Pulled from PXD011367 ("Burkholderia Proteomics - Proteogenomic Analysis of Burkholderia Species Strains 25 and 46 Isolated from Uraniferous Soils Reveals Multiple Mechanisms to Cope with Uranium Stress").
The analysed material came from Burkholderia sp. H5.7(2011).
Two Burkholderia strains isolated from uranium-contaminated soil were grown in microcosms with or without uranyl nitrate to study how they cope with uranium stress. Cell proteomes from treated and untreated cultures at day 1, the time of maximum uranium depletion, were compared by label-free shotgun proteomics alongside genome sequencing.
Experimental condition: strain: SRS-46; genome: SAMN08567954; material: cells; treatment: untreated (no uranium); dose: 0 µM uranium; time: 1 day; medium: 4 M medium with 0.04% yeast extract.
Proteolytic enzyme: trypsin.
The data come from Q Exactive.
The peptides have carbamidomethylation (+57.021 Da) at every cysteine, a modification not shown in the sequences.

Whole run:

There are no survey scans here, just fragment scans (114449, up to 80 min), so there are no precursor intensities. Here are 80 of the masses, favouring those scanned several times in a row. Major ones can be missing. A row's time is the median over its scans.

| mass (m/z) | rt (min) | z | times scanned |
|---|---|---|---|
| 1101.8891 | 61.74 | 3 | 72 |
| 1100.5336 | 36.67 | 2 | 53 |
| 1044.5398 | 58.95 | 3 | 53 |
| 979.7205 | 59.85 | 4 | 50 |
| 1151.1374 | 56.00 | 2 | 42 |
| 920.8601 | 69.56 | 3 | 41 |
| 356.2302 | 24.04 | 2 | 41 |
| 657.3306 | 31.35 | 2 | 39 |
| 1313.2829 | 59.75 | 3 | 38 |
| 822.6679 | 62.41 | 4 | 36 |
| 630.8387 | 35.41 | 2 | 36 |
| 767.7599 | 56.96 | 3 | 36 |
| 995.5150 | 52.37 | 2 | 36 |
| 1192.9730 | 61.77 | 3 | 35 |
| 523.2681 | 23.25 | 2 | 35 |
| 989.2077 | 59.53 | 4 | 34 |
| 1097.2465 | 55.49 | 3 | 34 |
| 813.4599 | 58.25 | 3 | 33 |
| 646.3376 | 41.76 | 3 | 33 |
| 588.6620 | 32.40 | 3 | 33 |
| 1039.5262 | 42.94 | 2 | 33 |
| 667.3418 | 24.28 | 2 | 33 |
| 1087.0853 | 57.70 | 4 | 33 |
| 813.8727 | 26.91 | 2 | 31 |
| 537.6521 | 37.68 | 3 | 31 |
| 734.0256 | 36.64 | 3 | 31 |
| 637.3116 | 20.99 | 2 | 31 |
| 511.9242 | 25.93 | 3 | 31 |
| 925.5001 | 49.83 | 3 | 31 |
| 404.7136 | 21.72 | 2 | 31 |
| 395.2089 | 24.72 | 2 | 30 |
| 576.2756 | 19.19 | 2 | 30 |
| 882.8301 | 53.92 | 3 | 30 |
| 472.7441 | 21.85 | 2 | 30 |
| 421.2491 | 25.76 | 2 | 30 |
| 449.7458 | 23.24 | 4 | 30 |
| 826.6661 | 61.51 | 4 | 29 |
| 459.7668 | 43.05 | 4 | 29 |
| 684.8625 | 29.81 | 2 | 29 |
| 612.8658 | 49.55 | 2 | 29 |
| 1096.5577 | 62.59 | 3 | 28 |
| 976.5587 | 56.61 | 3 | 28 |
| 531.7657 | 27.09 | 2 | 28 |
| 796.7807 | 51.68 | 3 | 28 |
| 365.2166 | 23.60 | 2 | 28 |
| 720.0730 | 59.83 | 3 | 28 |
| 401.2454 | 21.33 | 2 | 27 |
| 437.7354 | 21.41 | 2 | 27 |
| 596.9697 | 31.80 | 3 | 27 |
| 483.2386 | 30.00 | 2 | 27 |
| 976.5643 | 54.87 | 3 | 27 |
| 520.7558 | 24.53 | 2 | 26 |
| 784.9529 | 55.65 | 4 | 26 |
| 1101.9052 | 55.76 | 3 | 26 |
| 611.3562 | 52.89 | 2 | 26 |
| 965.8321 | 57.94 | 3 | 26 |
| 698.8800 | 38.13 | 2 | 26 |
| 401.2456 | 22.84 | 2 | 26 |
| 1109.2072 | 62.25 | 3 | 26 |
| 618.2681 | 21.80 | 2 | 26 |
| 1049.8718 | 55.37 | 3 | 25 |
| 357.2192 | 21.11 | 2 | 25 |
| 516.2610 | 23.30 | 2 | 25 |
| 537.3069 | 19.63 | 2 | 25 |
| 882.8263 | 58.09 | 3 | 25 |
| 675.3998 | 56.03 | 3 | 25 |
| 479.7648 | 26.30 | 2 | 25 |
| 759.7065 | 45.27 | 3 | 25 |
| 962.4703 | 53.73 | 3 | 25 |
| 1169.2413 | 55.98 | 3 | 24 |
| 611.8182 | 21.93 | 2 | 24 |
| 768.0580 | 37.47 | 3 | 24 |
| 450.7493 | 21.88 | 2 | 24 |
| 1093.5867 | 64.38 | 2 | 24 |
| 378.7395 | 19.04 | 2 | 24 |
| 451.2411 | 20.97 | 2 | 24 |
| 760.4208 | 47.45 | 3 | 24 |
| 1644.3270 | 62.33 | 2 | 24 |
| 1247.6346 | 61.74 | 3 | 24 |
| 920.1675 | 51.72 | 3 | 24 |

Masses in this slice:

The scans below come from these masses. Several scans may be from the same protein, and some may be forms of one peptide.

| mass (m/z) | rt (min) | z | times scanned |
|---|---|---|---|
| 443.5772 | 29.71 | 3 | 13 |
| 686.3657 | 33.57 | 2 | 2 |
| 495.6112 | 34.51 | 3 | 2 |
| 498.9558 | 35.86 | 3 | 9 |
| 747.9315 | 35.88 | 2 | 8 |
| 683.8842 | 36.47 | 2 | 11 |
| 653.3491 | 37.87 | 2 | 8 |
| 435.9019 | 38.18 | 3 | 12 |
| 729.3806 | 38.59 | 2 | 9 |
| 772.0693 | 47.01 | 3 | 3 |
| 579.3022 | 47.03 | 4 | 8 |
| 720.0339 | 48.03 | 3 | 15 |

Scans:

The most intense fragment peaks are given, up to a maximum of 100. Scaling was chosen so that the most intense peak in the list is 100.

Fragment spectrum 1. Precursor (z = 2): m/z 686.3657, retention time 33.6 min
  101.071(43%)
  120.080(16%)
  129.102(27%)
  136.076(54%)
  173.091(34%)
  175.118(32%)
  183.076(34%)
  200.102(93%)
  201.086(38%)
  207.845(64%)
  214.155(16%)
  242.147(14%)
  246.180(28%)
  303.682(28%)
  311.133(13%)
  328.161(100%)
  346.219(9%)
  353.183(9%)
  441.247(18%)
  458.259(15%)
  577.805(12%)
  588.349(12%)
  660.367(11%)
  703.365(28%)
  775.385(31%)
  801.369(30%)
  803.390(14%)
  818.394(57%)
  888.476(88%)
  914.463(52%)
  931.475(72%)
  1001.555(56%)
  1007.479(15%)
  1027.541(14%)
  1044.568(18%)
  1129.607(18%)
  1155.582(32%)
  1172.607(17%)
Sequence: AQQIIDDELK[+43.0058]R, probability 90%
Peak assignments: 101.07 Imm-Q, 175.12 y1, 183.08 b2-NH3, 200.10 b2, 214.16 int QI-CO, 242.15 int QI, 311.13 b3-NH3, 328.16 b3, 346.22 y2, 441.25 b4, 577.81 y9-H2O 2+, 588.35 y4, 703.37 y5, 801.37 y6-NH3, 818.39 y6, 914.46 y7-NH3, 931.48 y7, 1027.54 y8-NH3, 1044.57 y8, 1155.58 y9-NH3, 1172.61 y9

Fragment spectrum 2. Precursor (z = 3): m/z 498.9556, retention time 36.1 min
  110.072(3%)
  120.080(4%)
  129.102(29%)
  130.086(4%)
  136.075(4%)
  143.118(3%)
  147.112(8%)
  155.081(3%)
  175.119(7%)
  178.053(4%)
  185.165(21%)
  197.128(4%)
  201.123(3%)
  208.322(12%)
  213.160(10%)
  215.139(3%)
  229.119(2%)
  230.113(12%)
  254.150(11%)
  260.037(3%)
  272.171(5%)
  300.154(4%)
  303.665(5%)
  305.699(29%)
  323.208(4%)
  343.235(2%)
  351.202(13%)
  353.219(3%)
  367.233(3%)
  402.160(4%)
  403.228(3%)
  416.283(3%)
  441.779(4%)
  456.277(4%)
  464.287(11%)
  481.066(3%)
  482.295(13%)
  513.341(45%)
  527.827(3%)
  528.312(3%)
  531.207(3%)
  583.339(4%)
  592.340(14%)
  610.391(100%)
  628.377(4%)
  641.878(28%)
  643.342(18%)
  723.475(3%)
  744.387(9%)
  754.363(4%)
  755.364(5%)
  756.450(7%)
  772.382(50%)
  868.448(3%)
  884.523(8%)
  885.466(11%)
Sequence: KLTQGDELPPGVLK, probability 99%
Peak assignments: 129.10 y1-H2O, 130.09 y1-NH3, 147.11 y1, 155.08 int PG, 185.17 int VL-CO, 197.13 int LT-H2O, 213.16 int VL, 215.14 int LT, 230.11 int TQ, 254.15 int PGV, 305.70 y6 2+, 343.24 b3, 351.20 int PPGV, 367.23 int PGVL, 402.16 int TQGD, 416.28 y4, 464.29 int PPGVL, 513.34 y5, 528.31 b5, 610.39 y6, 643.34 b6, 723.48 y7, 744.39 a7, 754.36 b7-H2O, 755.36 b7-NH3, 772.38 b7, 868.45 b8-NH3, 885.47 b8

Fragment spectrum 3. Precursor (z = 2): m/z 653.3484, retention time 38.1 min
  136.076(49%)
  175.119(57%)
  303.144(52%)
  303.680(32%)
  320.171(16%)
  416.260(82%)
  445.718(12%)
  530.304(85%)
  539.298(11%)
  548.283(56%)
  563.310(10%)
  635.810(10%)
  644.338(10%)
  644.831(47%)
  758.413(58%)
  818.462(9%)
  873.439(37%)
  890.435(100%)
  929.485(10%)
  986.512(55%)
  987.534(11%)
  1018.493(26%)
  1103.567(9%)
Sequence: YRLDLNDQLR, probability 99%
Peak assignments: 136.08 Imm-Y, 175.12 y1, 303.14 b2-NH3, 320.17 b2, 416.26 y3, 445.72 b7 2+, 548.28 b4, 644.34 precursor-H2O 2+, 644.83 precursor-NH3 2+, 758.41 y6, 873.44 y7, 890.44 b7, 1018.49 b8

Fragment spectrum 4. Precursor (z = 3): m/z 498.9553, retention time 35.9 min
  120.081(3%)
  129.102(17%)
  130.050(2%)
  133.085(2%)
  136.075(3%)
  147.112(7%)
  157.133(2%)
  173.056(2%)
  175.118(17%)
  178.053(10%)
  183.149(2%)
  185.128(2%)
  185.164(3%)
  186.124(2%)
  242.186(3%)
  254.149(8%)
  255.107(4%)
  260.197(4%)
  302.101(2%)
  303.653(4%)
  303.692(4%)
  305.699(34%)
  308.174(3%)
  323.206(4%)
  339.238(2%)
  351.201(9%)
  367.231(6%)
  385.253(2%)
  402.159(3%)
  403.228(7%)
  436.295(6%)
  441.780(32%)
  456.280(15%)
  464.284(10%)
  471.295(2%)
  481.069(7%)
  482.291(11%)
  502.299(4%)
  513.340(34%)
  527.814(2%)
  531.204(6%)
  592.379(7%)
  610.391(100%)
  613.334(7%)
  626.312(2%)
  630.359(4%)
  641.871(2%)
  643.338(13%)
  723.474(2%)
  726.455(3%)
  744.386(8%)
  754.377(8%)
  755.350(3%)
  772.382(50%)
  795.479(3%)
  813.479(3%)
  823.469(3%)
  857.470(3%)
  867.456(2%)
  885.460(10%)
Same precursor as scan 2 and at about the same time. The peaks in common include that scan's b6, b7, b8, y1, y5, y6, y6 2+ and y7.
Sequence: KLTQGDELPPGVLK, probability 99%
Peak assignments: 129.10 y1-H2O, 147.11 y1, 173.06 int GD, 242.19 b2, 254.15 int PGV, 260.20 y2, 305.70 y6 2+, 351.20 int PPGV, 367.23 int PGVL, 402.16 int TQGD, 464.28 int PPGVL, 471.30 b4, 513.34 y5, 610.39 y6, 626.31 b6-NH3, 643.34 b6, 723.47 y7, 744.39 a7, 754.38 b7-H2O, 755.35 b7-NH3, 772.38 b7, 857.47 a8, 867.46 b8-H2O, 885.46 b8

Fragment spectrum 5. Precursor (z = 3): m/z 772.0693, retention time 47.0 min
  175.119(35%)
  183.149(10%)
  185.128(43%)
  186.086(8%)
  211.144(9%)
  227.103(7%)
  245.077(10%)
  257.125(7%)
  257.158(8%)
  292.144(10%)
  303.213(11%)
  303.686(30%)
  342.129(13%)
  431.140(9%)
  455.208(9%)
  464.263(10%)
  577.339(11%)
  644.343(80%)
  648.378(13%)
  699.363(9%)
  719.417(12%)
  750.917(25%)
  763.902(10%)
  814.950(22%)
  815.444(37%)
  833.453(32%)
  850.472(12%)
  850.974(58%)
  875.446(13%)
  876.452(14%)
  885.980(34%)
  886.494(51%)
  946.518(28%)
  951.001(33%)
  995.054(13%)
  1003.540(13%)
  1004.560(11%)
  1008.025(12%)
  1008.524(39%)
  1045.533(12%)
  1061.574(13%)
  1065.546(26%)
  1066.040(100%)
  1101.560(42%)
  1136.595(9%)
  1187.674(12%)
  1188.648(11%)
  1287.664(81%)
Sequence: LADDEAAAQLEAIKNSIEEKR, probability 99%
Peak assignments: 175.12 y1, 185.13 b2, 303.21 y2, 431.14 int ADDE, 814.95 y14 2+, 815.44 y14 2+ isotope, 850.47 y15 2+, 875.45 y7, 885.98 y16 2+, 1003.54 y8, 1008.03 y18 2+, 1065.55 y19 2+, 1187.67 y10

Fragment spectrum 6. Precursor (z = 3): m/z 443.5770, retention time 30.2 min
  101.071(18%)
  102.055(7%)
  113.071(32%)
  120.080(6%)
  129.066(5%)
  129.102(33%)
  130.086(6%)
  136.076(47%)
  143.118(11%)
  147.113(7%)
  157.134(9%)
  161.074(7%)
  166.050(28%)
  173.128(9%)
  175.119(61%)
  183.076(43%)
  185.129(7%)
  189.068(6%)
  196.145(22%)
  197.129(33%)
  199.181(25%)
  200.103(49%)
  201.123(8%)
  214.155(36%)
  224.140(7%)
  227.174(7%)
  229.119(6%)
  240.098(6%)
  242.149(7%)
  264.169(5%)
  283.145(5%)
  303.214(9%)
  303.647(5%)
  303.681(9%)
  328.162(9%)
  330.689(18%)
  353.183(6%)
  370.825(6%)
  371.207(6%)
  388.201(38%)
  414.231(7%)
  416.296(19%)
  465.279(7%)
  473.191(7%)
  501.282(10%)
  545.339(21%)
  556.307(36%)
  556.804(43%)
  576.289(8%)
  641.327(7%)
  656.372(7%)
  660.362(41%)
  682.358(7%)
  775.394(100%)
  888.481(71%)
Relative to scan 1, the neutral mass is about 43.01 Da lighter. Shared peaks include that scan's b2, b3 and y1. Moved by the same mass: that scan's y2 to 303.21, y4 to 545.34, y5 to 660.36, y6 to 775.39, y7 to 888.48.
Sequence: AQQIIDDELKR, probability 99%
Peak assignments: 101.07 Imm-Q, 102.06 Imm-E, 175.12 y1, 183.08 b2-NH3, 199.18 int II-CO, 200.10 b2, 201.12 int ID-CO, 214.16 int QI-CO, 227.17 int II, 229.12 int ID, 242.15 int QI, 264.17 y4-H2O 2+, 303.21 y2, 328.16 b3, 330.69 y5 2+, 388.20 y6 2+, 416.30 y3, 473.19 int IDDE, 501.28 y8 2+, 545.34 y4, 556.31 y9-H2O 2+, 556.80 y9-NH3 2+, 660.36 y5, 775.39 y6, 888.48 y7

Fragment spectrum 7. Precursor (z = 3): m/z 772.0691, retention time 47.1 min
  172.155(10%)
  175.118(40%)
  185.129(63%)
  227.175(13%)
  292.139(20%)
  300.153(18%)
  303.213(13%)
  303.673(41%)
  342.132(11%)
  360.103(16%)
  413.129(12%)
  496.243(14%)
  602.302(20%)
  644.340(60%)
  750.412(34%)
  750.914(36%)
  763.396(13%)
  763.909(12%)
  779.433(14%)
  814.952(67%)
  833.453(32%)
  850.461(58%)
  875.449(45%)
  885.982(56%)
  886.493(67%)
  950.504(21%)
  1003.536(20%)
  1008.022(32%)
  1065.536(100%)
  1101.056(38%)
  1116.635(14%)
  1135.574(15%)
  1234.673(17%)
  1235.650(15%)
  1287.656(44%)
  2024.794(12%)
The same precursor as scan 5 and at about the same time. Shared peaks include that scan's y2, y7, y8, y14 2+, y15 2+, y16 2+, y18 2+ and y19 2+.
Sequence: LADDEAAAQLEAIKNSIEEKR, probability 99%
Peak assignments: 175.12 y1, 185.13 b2, 300.15 b3, 303.21 y2, 360.10 int DDE, 779.43 y13 2+, 814.95 y14 2+, 850.46 y15 2+, 875.45 y7, 885.98 y16 2+, 950.50 y17 2+, 1003.54 y8, 1008.02 y18 2+, 1065.54 y19 2+, 1101.06 y20 2+, 1116.64 y9

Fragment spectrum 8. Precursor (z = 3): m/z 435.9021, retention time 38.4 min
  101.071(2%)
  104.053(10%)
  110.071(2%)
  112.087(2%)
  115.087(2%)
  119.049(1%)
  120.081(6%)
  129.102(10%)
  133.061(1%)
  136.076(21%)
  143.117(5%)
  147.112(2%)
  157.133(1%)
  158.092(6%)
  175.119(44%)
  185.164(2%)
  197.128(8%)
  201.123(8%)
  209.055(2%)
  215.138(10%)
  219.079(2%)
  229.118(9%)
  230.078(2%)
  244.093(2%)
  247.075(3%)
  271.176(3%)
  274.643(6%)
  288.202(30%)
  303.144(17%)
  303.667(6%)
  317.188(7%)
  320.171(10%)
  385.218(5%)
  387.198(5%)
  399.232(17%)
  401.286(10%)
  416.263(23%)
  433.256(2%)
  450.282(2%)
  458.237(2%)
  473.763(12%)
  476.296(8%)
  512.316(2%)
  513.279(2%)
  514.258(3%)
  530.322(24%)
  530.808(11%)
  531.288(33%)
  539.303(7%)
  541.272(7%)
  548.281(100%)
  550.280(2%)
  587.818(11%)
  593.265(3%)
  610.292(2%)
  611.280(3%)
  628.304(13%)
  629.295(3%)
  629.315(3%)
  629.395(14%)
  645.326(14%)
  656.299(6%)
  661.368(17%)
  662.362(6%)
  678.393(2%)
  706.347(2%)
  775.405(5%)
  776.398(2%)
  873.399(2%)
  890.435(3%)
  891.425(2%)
The same neutral mass as scan 3, in a different charge state and at about the same time. The peaks in common include that scan's b2, b4, b7, y1 and y3.
Sequence: YRLDLNDQLR, probability 99%
Peak assignments: 101.07 Imm-Q, 112.09 Imm-R-NH3, 136.08 Imm-Y, 158.09 y1-NH3, 175.12 y1, 201.12 int LD-CO, 229.12 int LD, 230.08 int ND, 244.09 int DQ, 271.18 y2-NH3, 274.64 b4 2+, 288.20 y2, 303.14 b2-NH3, 320.17 b2, 385.22 int RLD, 399.23 y3-NH3, 416.26 y3, 433.26 b3, 513.28 y4-H2O, 514.26 y4-NH3, 531.29 y4, 548.28 b4, 628.30 y5-NH3, 645.33 y5, 661.37 b5, 775.41 b6, 873.40 b7-NH3, 890.44 b7

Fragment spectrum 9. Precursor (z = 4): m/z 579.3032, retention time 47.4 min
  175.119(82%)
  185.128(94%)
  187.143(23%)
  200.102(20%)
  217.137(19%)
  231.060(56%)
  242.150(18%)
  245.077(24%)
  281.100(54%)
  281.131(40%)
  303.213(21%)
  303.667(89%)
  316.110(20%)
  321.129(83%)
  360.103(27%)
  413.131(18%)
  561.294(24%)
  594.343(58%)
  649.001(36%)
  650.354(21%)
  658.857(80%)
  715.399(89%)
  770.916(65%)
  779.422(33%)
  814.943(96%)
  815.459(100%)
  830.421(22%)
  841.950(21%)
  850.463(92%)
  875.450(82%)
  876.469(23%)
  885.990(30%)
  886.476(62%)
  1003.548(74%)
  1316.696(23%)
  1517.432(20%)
Same neutral mass as scan 7, at another charge and at about the same time. Recurring here: scan 7's y1, y2, y7, y8, y13 2+, y14 2+, y15 2+ and y16 2+.
Sequence: LADDEAAAQLEAIKNSIEEKR, probability 99%
Peak assignments: 175.12 y1, 185.13 b2, 200.10 int AQ, 231.06 int DD, 242.15 int QL, 245.08 int DE, 303.21 y2, 316.11 int DEA, 360.10 int DDE, 561.29 y4, 594.34 y10 2+, 650.35 y11-NH3 2+, 658.86 y11 2+, 715.40 y12 2+, 770.92 y13-NH3 2+, 779.42 y13 2+, 814.94 y14 2+, 841.95 y15-NH3 2+, 850.46 y15 2+, 875.45 y7, 885.99 y16 2+, 1003.55 y8, 1316.70 y11

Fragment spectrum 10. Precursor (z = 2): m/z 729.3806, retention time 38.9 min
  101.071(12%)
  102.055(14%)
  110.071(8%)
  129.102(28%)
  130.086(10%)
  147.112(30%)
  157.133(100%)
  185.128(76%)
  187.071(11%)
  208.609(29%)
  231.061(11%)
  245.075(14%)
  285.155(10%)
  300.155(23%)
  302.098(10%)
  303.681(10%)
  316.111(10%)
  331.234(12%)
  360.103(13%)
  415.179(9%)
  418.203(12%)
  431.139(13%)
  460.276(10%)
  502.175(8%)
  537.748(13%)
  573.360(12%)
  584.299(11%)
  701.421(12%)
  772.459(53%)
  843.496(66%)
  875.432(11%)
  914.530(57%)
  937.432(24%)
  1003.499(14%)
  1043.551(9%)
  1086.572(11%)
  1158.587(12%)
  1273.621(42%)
Sequence: LADDEAAAQLEAIK, probability 99%
Peak assignments: 101.07 Imm-Q, 102.06 Imm-E, 129.10 y1-H2O, 130.09 y1-NH3, 147.11 y1, 157.13 a2, 185.13 b2, 187.07 int AD, 231.06 int DD, 245.08 int DE, 300.16 b3, 302.10 int ADD, 316.11 int DEA, 331.23 y3, 360.10 int DDE, 415.18 b4, 431.14 int ADDE, 460.28 y4, 573.36 y5, 701.42 y6, 772.46 y7, 843.50 y8, 914.53 y9, 1273.62 y12

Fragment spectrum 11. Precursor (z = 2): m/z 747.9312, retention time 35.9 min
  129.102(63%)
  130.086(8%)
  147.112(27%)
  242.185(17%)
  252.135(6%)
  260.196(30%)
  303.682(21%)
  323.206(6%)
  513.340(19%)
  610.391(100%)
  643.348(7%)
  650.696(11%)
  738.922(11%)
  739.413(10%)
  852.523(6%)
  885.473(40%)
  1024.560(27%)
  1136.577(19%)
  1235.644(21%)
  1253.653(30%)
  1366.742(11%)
Same neutral mass as scan 2, in a different charge state and at about the same time. Shared peaks include scan 2's b6, b8, y1, y5 and y6.
Sequence: KLTQGDELPPGVLK, probability 99%
Peak assignments: 129.10 y1-H2O, 130.09 y1-NH3, 147.11 y1, 242.19 b2, 252.14 int PPG, 260.20 y2, 513.34 y5, 610.39 y6, 643.35 b6, 738.92 precursor-H2O 2+, 739.41 precursor-NH3 2+, 852.52 y8, 885.47 b8, 1024.56 y10, 1136.58 b11, 1235.64 b12, 1253.65 y12, 1366.74 y13

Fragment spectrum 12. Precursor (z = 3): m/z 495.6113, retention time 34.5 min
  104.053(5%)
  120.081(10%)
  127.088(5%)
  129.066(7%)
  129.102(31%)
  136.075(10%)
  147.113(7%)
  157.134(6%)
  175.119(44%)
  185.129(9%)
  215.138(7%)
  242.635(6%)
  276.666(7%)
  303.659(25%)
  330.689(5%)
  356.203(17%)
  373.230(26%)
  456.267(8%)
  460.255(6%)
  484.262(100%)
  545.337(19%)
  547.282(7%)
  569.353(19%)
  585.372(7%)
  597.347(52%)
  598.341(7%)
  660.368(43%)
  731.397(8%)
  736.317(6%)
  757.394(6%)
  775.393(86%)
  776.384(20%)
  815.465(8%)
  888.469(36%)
Compared with scan 6, the neutral mass is about 156.10 Da heavier. The peaks in common include that scan's y1, y4, y5, y5 2+, y6 and y7. Shifted by that mass: scan 6's b2 to 356.20 (b3 here), b3 to 484.26 (b4 here).
Sequence: RAQQIIDDELKR, probability 99%
Peak assignments: 175.12 y1, 242.64 b4 2+, 330.69 y5 2+, 356.20 b3, 456.27 a4, 484.26 b4, 545.34 y4, 569.35 a5, 597.35 b5, 660.37 y5, 775.39 y6, 888.47 y7

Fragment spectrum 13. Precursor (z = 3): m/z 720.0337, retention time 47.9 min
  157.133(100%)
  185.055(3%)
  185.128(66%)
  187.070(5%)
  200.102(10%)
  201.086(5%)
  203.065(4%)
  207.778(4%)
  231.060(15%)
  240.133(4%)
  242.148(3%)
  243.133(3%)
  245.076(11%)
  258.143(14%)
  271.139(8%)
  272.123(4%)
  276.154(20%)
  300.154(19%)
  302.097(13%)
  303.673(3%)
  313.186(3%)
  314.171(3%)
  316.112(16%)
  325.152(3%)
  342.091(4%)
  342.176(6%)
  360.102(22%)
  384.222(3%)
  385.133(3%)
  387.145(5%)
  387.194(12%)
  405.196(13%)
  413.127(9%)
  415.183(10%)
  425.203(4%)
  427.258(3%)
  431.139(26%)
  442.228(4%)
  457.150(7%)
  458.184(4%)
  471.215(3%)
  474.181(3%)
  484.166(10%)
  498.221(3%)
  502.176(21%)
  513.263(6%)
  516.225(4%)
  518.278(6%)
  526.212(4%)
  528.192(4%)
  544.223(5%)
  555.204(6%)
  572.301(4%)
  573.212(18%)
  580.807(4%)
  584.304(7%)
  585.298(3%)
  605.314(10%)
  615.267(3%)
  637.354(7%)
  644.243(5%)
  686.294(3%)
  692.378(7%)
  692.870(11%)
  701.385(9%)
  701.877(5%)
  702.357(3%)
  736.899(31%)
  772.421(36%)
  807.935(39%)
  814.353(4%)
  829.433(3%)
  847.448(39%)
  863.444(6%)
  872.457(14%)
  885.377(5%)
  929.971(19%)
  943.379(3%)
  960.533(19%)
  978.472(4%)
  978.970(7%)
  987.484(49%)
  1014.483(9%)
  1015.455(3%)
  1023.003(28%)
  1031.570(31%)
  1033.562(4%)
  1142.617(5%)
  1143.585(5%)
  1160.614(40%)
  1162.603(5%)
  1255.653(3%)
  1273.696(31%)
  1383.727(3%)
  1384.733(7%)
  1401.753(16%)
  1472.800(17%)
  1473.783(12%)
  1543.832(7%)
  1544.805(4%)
Relative to scan 9, this peptide measures about 156.10 Da lighter. Shared peaks include scan 9's b2. Moved by the same mass, divided by the ion's charge: scan 9's y4 to 405.20 (y3 here), y8 to 847.45 (y7 here), y11 to 1160.61 (y10 here), y11 2+ to 580.81 (y10 2+ here), y12 2+ to 637.35 (y11 2+ here).
Sequence: LADDEAAAQLEAIKNSIEEK, probability 99%
Peak assignments: 157.13 a2, 185.13 b2, 187.07 int AD, 200.10 int AQ, 201.09 int EA, 203.07 int DD-CO, 231.06 int DD, 242.15 int QL, 243.13 int LE, 245.08 int DE, 258.14 y2-H2O, 271.14 int AAQ, 272.12 int EAA, 276.15 y2, 300.15 b3, 302.10 int ADD, 313.19 int AQL, 314.17 int LEA, 316.11 int DEA, 342.09 int DDE-H2O, 342.18 int AAAQ, 360.10 int DDE, 384.22 int AAQL, 405.20 y3, 415.18 b4, 431.14 int ADDE, 442.23 int AQLE, 516.23 a5, 518.28 y4, 526.21 b5-H2O, 544.22 b5, 572.30 y10-NH3 2+, 580.81 y10 2+, 605.31 y5, 637.35 y11 2+, 686.29 b7, 692.38 y12-H2O 2+, 692.87 y12-NH3 2+, 701.39 y12 2+, 736.90 y13 2+, 772.42 y14 2+, 807.94 y15 2+, 829.43 y7-H2O, 847.45 y7, 863.44 y16-H2O 2+, 872.46 y16 2+, 929.97 y17 2+, 960.53 y8, 978.47 y18-H2O 2+, 978.97 y18-NH3 2+, 987.48 y18 2+, 1014.48 y19-NH3 2+, 1023.00 y19 2+, 1031.57 y9, 1143.59 y10-NH3, 1160.61 y10, 1273.70 y11, 1384.73 y12-NH3, 1401.75 y12, 1472.80 y13, 1543.83 y14

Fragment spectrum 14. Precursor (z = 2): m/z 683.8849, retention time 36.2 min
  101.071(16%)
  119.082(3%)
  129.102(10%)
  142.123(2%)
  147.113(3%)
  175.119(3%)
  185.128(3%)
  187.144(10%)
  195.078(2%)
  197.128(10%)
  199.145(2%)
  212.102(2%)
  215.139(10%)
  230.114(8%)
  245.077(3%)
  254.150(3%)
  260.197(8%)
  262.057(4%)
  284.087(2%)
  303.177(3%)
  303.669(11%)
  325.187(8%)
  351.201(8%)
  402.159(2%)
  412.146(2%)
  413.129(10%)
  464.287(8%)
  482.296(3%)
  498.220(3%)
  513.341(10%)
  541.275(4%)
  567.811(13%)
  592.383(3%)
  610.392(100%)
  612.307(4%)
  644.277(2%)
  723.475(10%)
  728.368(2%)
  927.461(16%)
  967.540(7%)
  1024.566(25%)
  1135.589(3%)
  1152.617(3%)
Relative to scan 4, this peptide measures about 128.09 Da lighter. Shared peaks include scan 4's y1, y2, y5, y6 and y7.
Sequence: LTQGDELPPGVLK, probability 99%
Peak assignments: 101.07 Imm-Q, 129.10 y1-H2O, 147.11 y1, 187.14 a2, 197.13 b2-H2O, 212.10 int TQ-H2O, 215.14 b2, 230.11 int TQ, 245.08 int DE, 254.15 int PGV, 260.20 y2, 325.19 b3-H2O, 351.20 int PPGV, 402.16 int TQGD, 464.29 int PPGVL, 498.22 b5-NH3, 513.34 y5, 567.81 y11-H2O 2+, 610.39 y6, 723.48 y7, 967.54 y9, 1024.57 y10, 1135.59 y11-NH3, 1152.62 y11

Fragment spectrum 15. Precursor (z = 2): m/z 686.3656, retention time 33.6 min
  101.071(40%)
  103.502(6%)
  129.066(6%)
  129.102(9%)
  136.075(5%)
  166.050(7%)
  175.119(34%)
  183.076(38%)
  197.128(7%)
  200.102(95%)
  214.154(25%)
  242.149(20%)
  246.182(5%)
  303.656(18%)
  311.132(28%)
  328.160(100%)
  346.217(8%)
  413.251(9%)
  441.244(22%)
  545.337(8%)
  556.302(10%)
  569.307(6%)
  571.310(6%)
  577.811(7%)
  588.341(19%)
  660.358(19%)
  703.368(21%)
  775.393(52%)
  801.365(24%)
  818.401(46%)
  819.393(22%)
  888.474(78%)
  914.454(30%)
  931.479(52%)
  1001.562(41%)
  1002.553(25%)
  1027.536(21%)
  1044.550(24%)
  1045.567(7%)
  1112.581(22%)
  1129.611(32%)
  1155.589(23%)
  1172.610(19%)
The same precursor as scan 1 and at about the same time. The peaks in common include that scan's y1, y2, y4, y5, y6, y7, y8 and y9.
Sequence: AQQIIDDELK[+43.0058]R, probability 90%
Peak assignments: 101.07 Imm-Q, 175.12 y1, 183.08 b2-NH3, 200.10 b2, 214.15 int QI-CO, 242.15 int QI, 311.13 b3-NH3, 328.16 b3, 346.22 y2, 413.25 a4, 441.24 b4, 571.31 y4-NH3, 577.81 y9-H2O 2+, 588.34 y4, 703.37 y5, 801.37 y6-NH3, 818.40 y6, 914.45 y7-NH3, 931.48 y7, 1027.54 y8-NH3, 1044.55 y8, 1155.59 y9-NH3, 1172.61 y9

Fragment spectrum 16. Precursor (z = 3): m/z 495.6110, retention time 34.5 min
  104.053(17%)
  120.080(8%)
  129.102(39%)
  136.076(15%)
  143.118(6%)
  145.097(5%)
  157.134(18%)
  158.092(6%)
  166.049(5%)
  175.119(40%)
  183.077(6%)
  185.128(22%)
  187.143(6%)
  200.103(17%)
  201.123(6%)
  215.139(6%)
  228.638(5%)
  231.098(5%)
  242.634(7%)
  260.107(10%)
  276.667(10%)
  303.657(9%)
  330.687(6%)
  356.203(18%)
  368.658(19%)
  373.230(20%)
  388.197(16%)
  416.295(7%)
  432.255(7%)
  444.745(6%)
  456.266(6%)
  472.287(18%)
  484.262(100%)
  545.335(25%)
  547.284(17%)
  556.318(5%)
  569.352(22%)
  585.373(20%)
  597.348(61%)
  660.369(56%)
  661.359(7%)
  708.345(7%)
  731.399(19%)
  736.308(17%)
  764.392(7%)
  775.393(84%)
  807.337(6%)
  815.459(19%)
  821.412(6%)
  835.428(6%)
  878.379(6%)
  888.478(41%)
Same precursor as scan 12 and at about the same time. Recurring here: scan 12's b4 2+, b5, y1, y4, y5, y5 2+, y6 and y7.
Sequence: RAQQIIDDELKR, probability 99%
Peak assignments: 158.09 y1-NH3, 175.12 y1, 200.10 int AQ, 242.63 b4 2+, 330.69 y5 2+, 356.20 b3, 388.20 y6 2+, 416.30 y3, 444.75 y7 2+, 456.27 a4, 484.26 b4, 545.34 y4, 556.32 y9-H2O 2+, 569.35 a5, 597.35 b5, 660.37 y5, 775.39 y6, 888.48 y7

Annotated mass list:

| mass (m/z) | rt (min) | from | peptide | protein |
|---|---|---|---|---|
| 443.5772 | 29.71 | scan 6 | AQQIIDDELKR | rpoB |
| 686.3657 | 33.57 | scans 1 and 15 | AQQIIDDELK[+43.0058]R | rpoB |
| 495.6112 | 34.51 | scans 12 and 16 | RAQQIIDDELKR | rpoB |
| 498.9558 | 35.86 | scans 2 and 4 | KLTQGDELPPGVLK | rpoB |
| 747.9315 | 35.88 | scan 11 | KLTQGDELPPGVLK | rpoB |
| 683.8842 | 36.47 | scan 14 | LTQGDELPPGVLK | rpoB |
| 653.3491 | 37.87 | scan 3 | YRLDLNDQLR | rpoB |
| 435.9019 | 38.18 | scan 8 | YRLDLNDQLR | rpoB |
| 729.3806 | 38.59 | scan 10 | LADDEAAAQLEAIK | rpoB |
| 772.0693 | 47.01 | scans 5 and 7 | LADDEAAAQLEAIKNSIEEKR | rpoB |
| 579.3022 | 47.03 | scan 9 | LADDEAAAQLEAIKNSIEEKR | rpoB |
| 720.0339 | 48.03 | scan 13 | LADDEAAAQLEAIKNSIEEK | rpoB |

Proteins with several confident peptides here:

- Scans 1, 2, 3, 4, 5, 6, 7, 8, 9, 10, 11, 12, 13, 14, 15 and 16: 8 peptides of DNA-directed RNA polymerase subunit beta (rpoB, A0A0J5VT28, Burkholderia cepacia). These scans cover residues 950-971, 1021-1041 and 1054-1067 of its 1368 residues.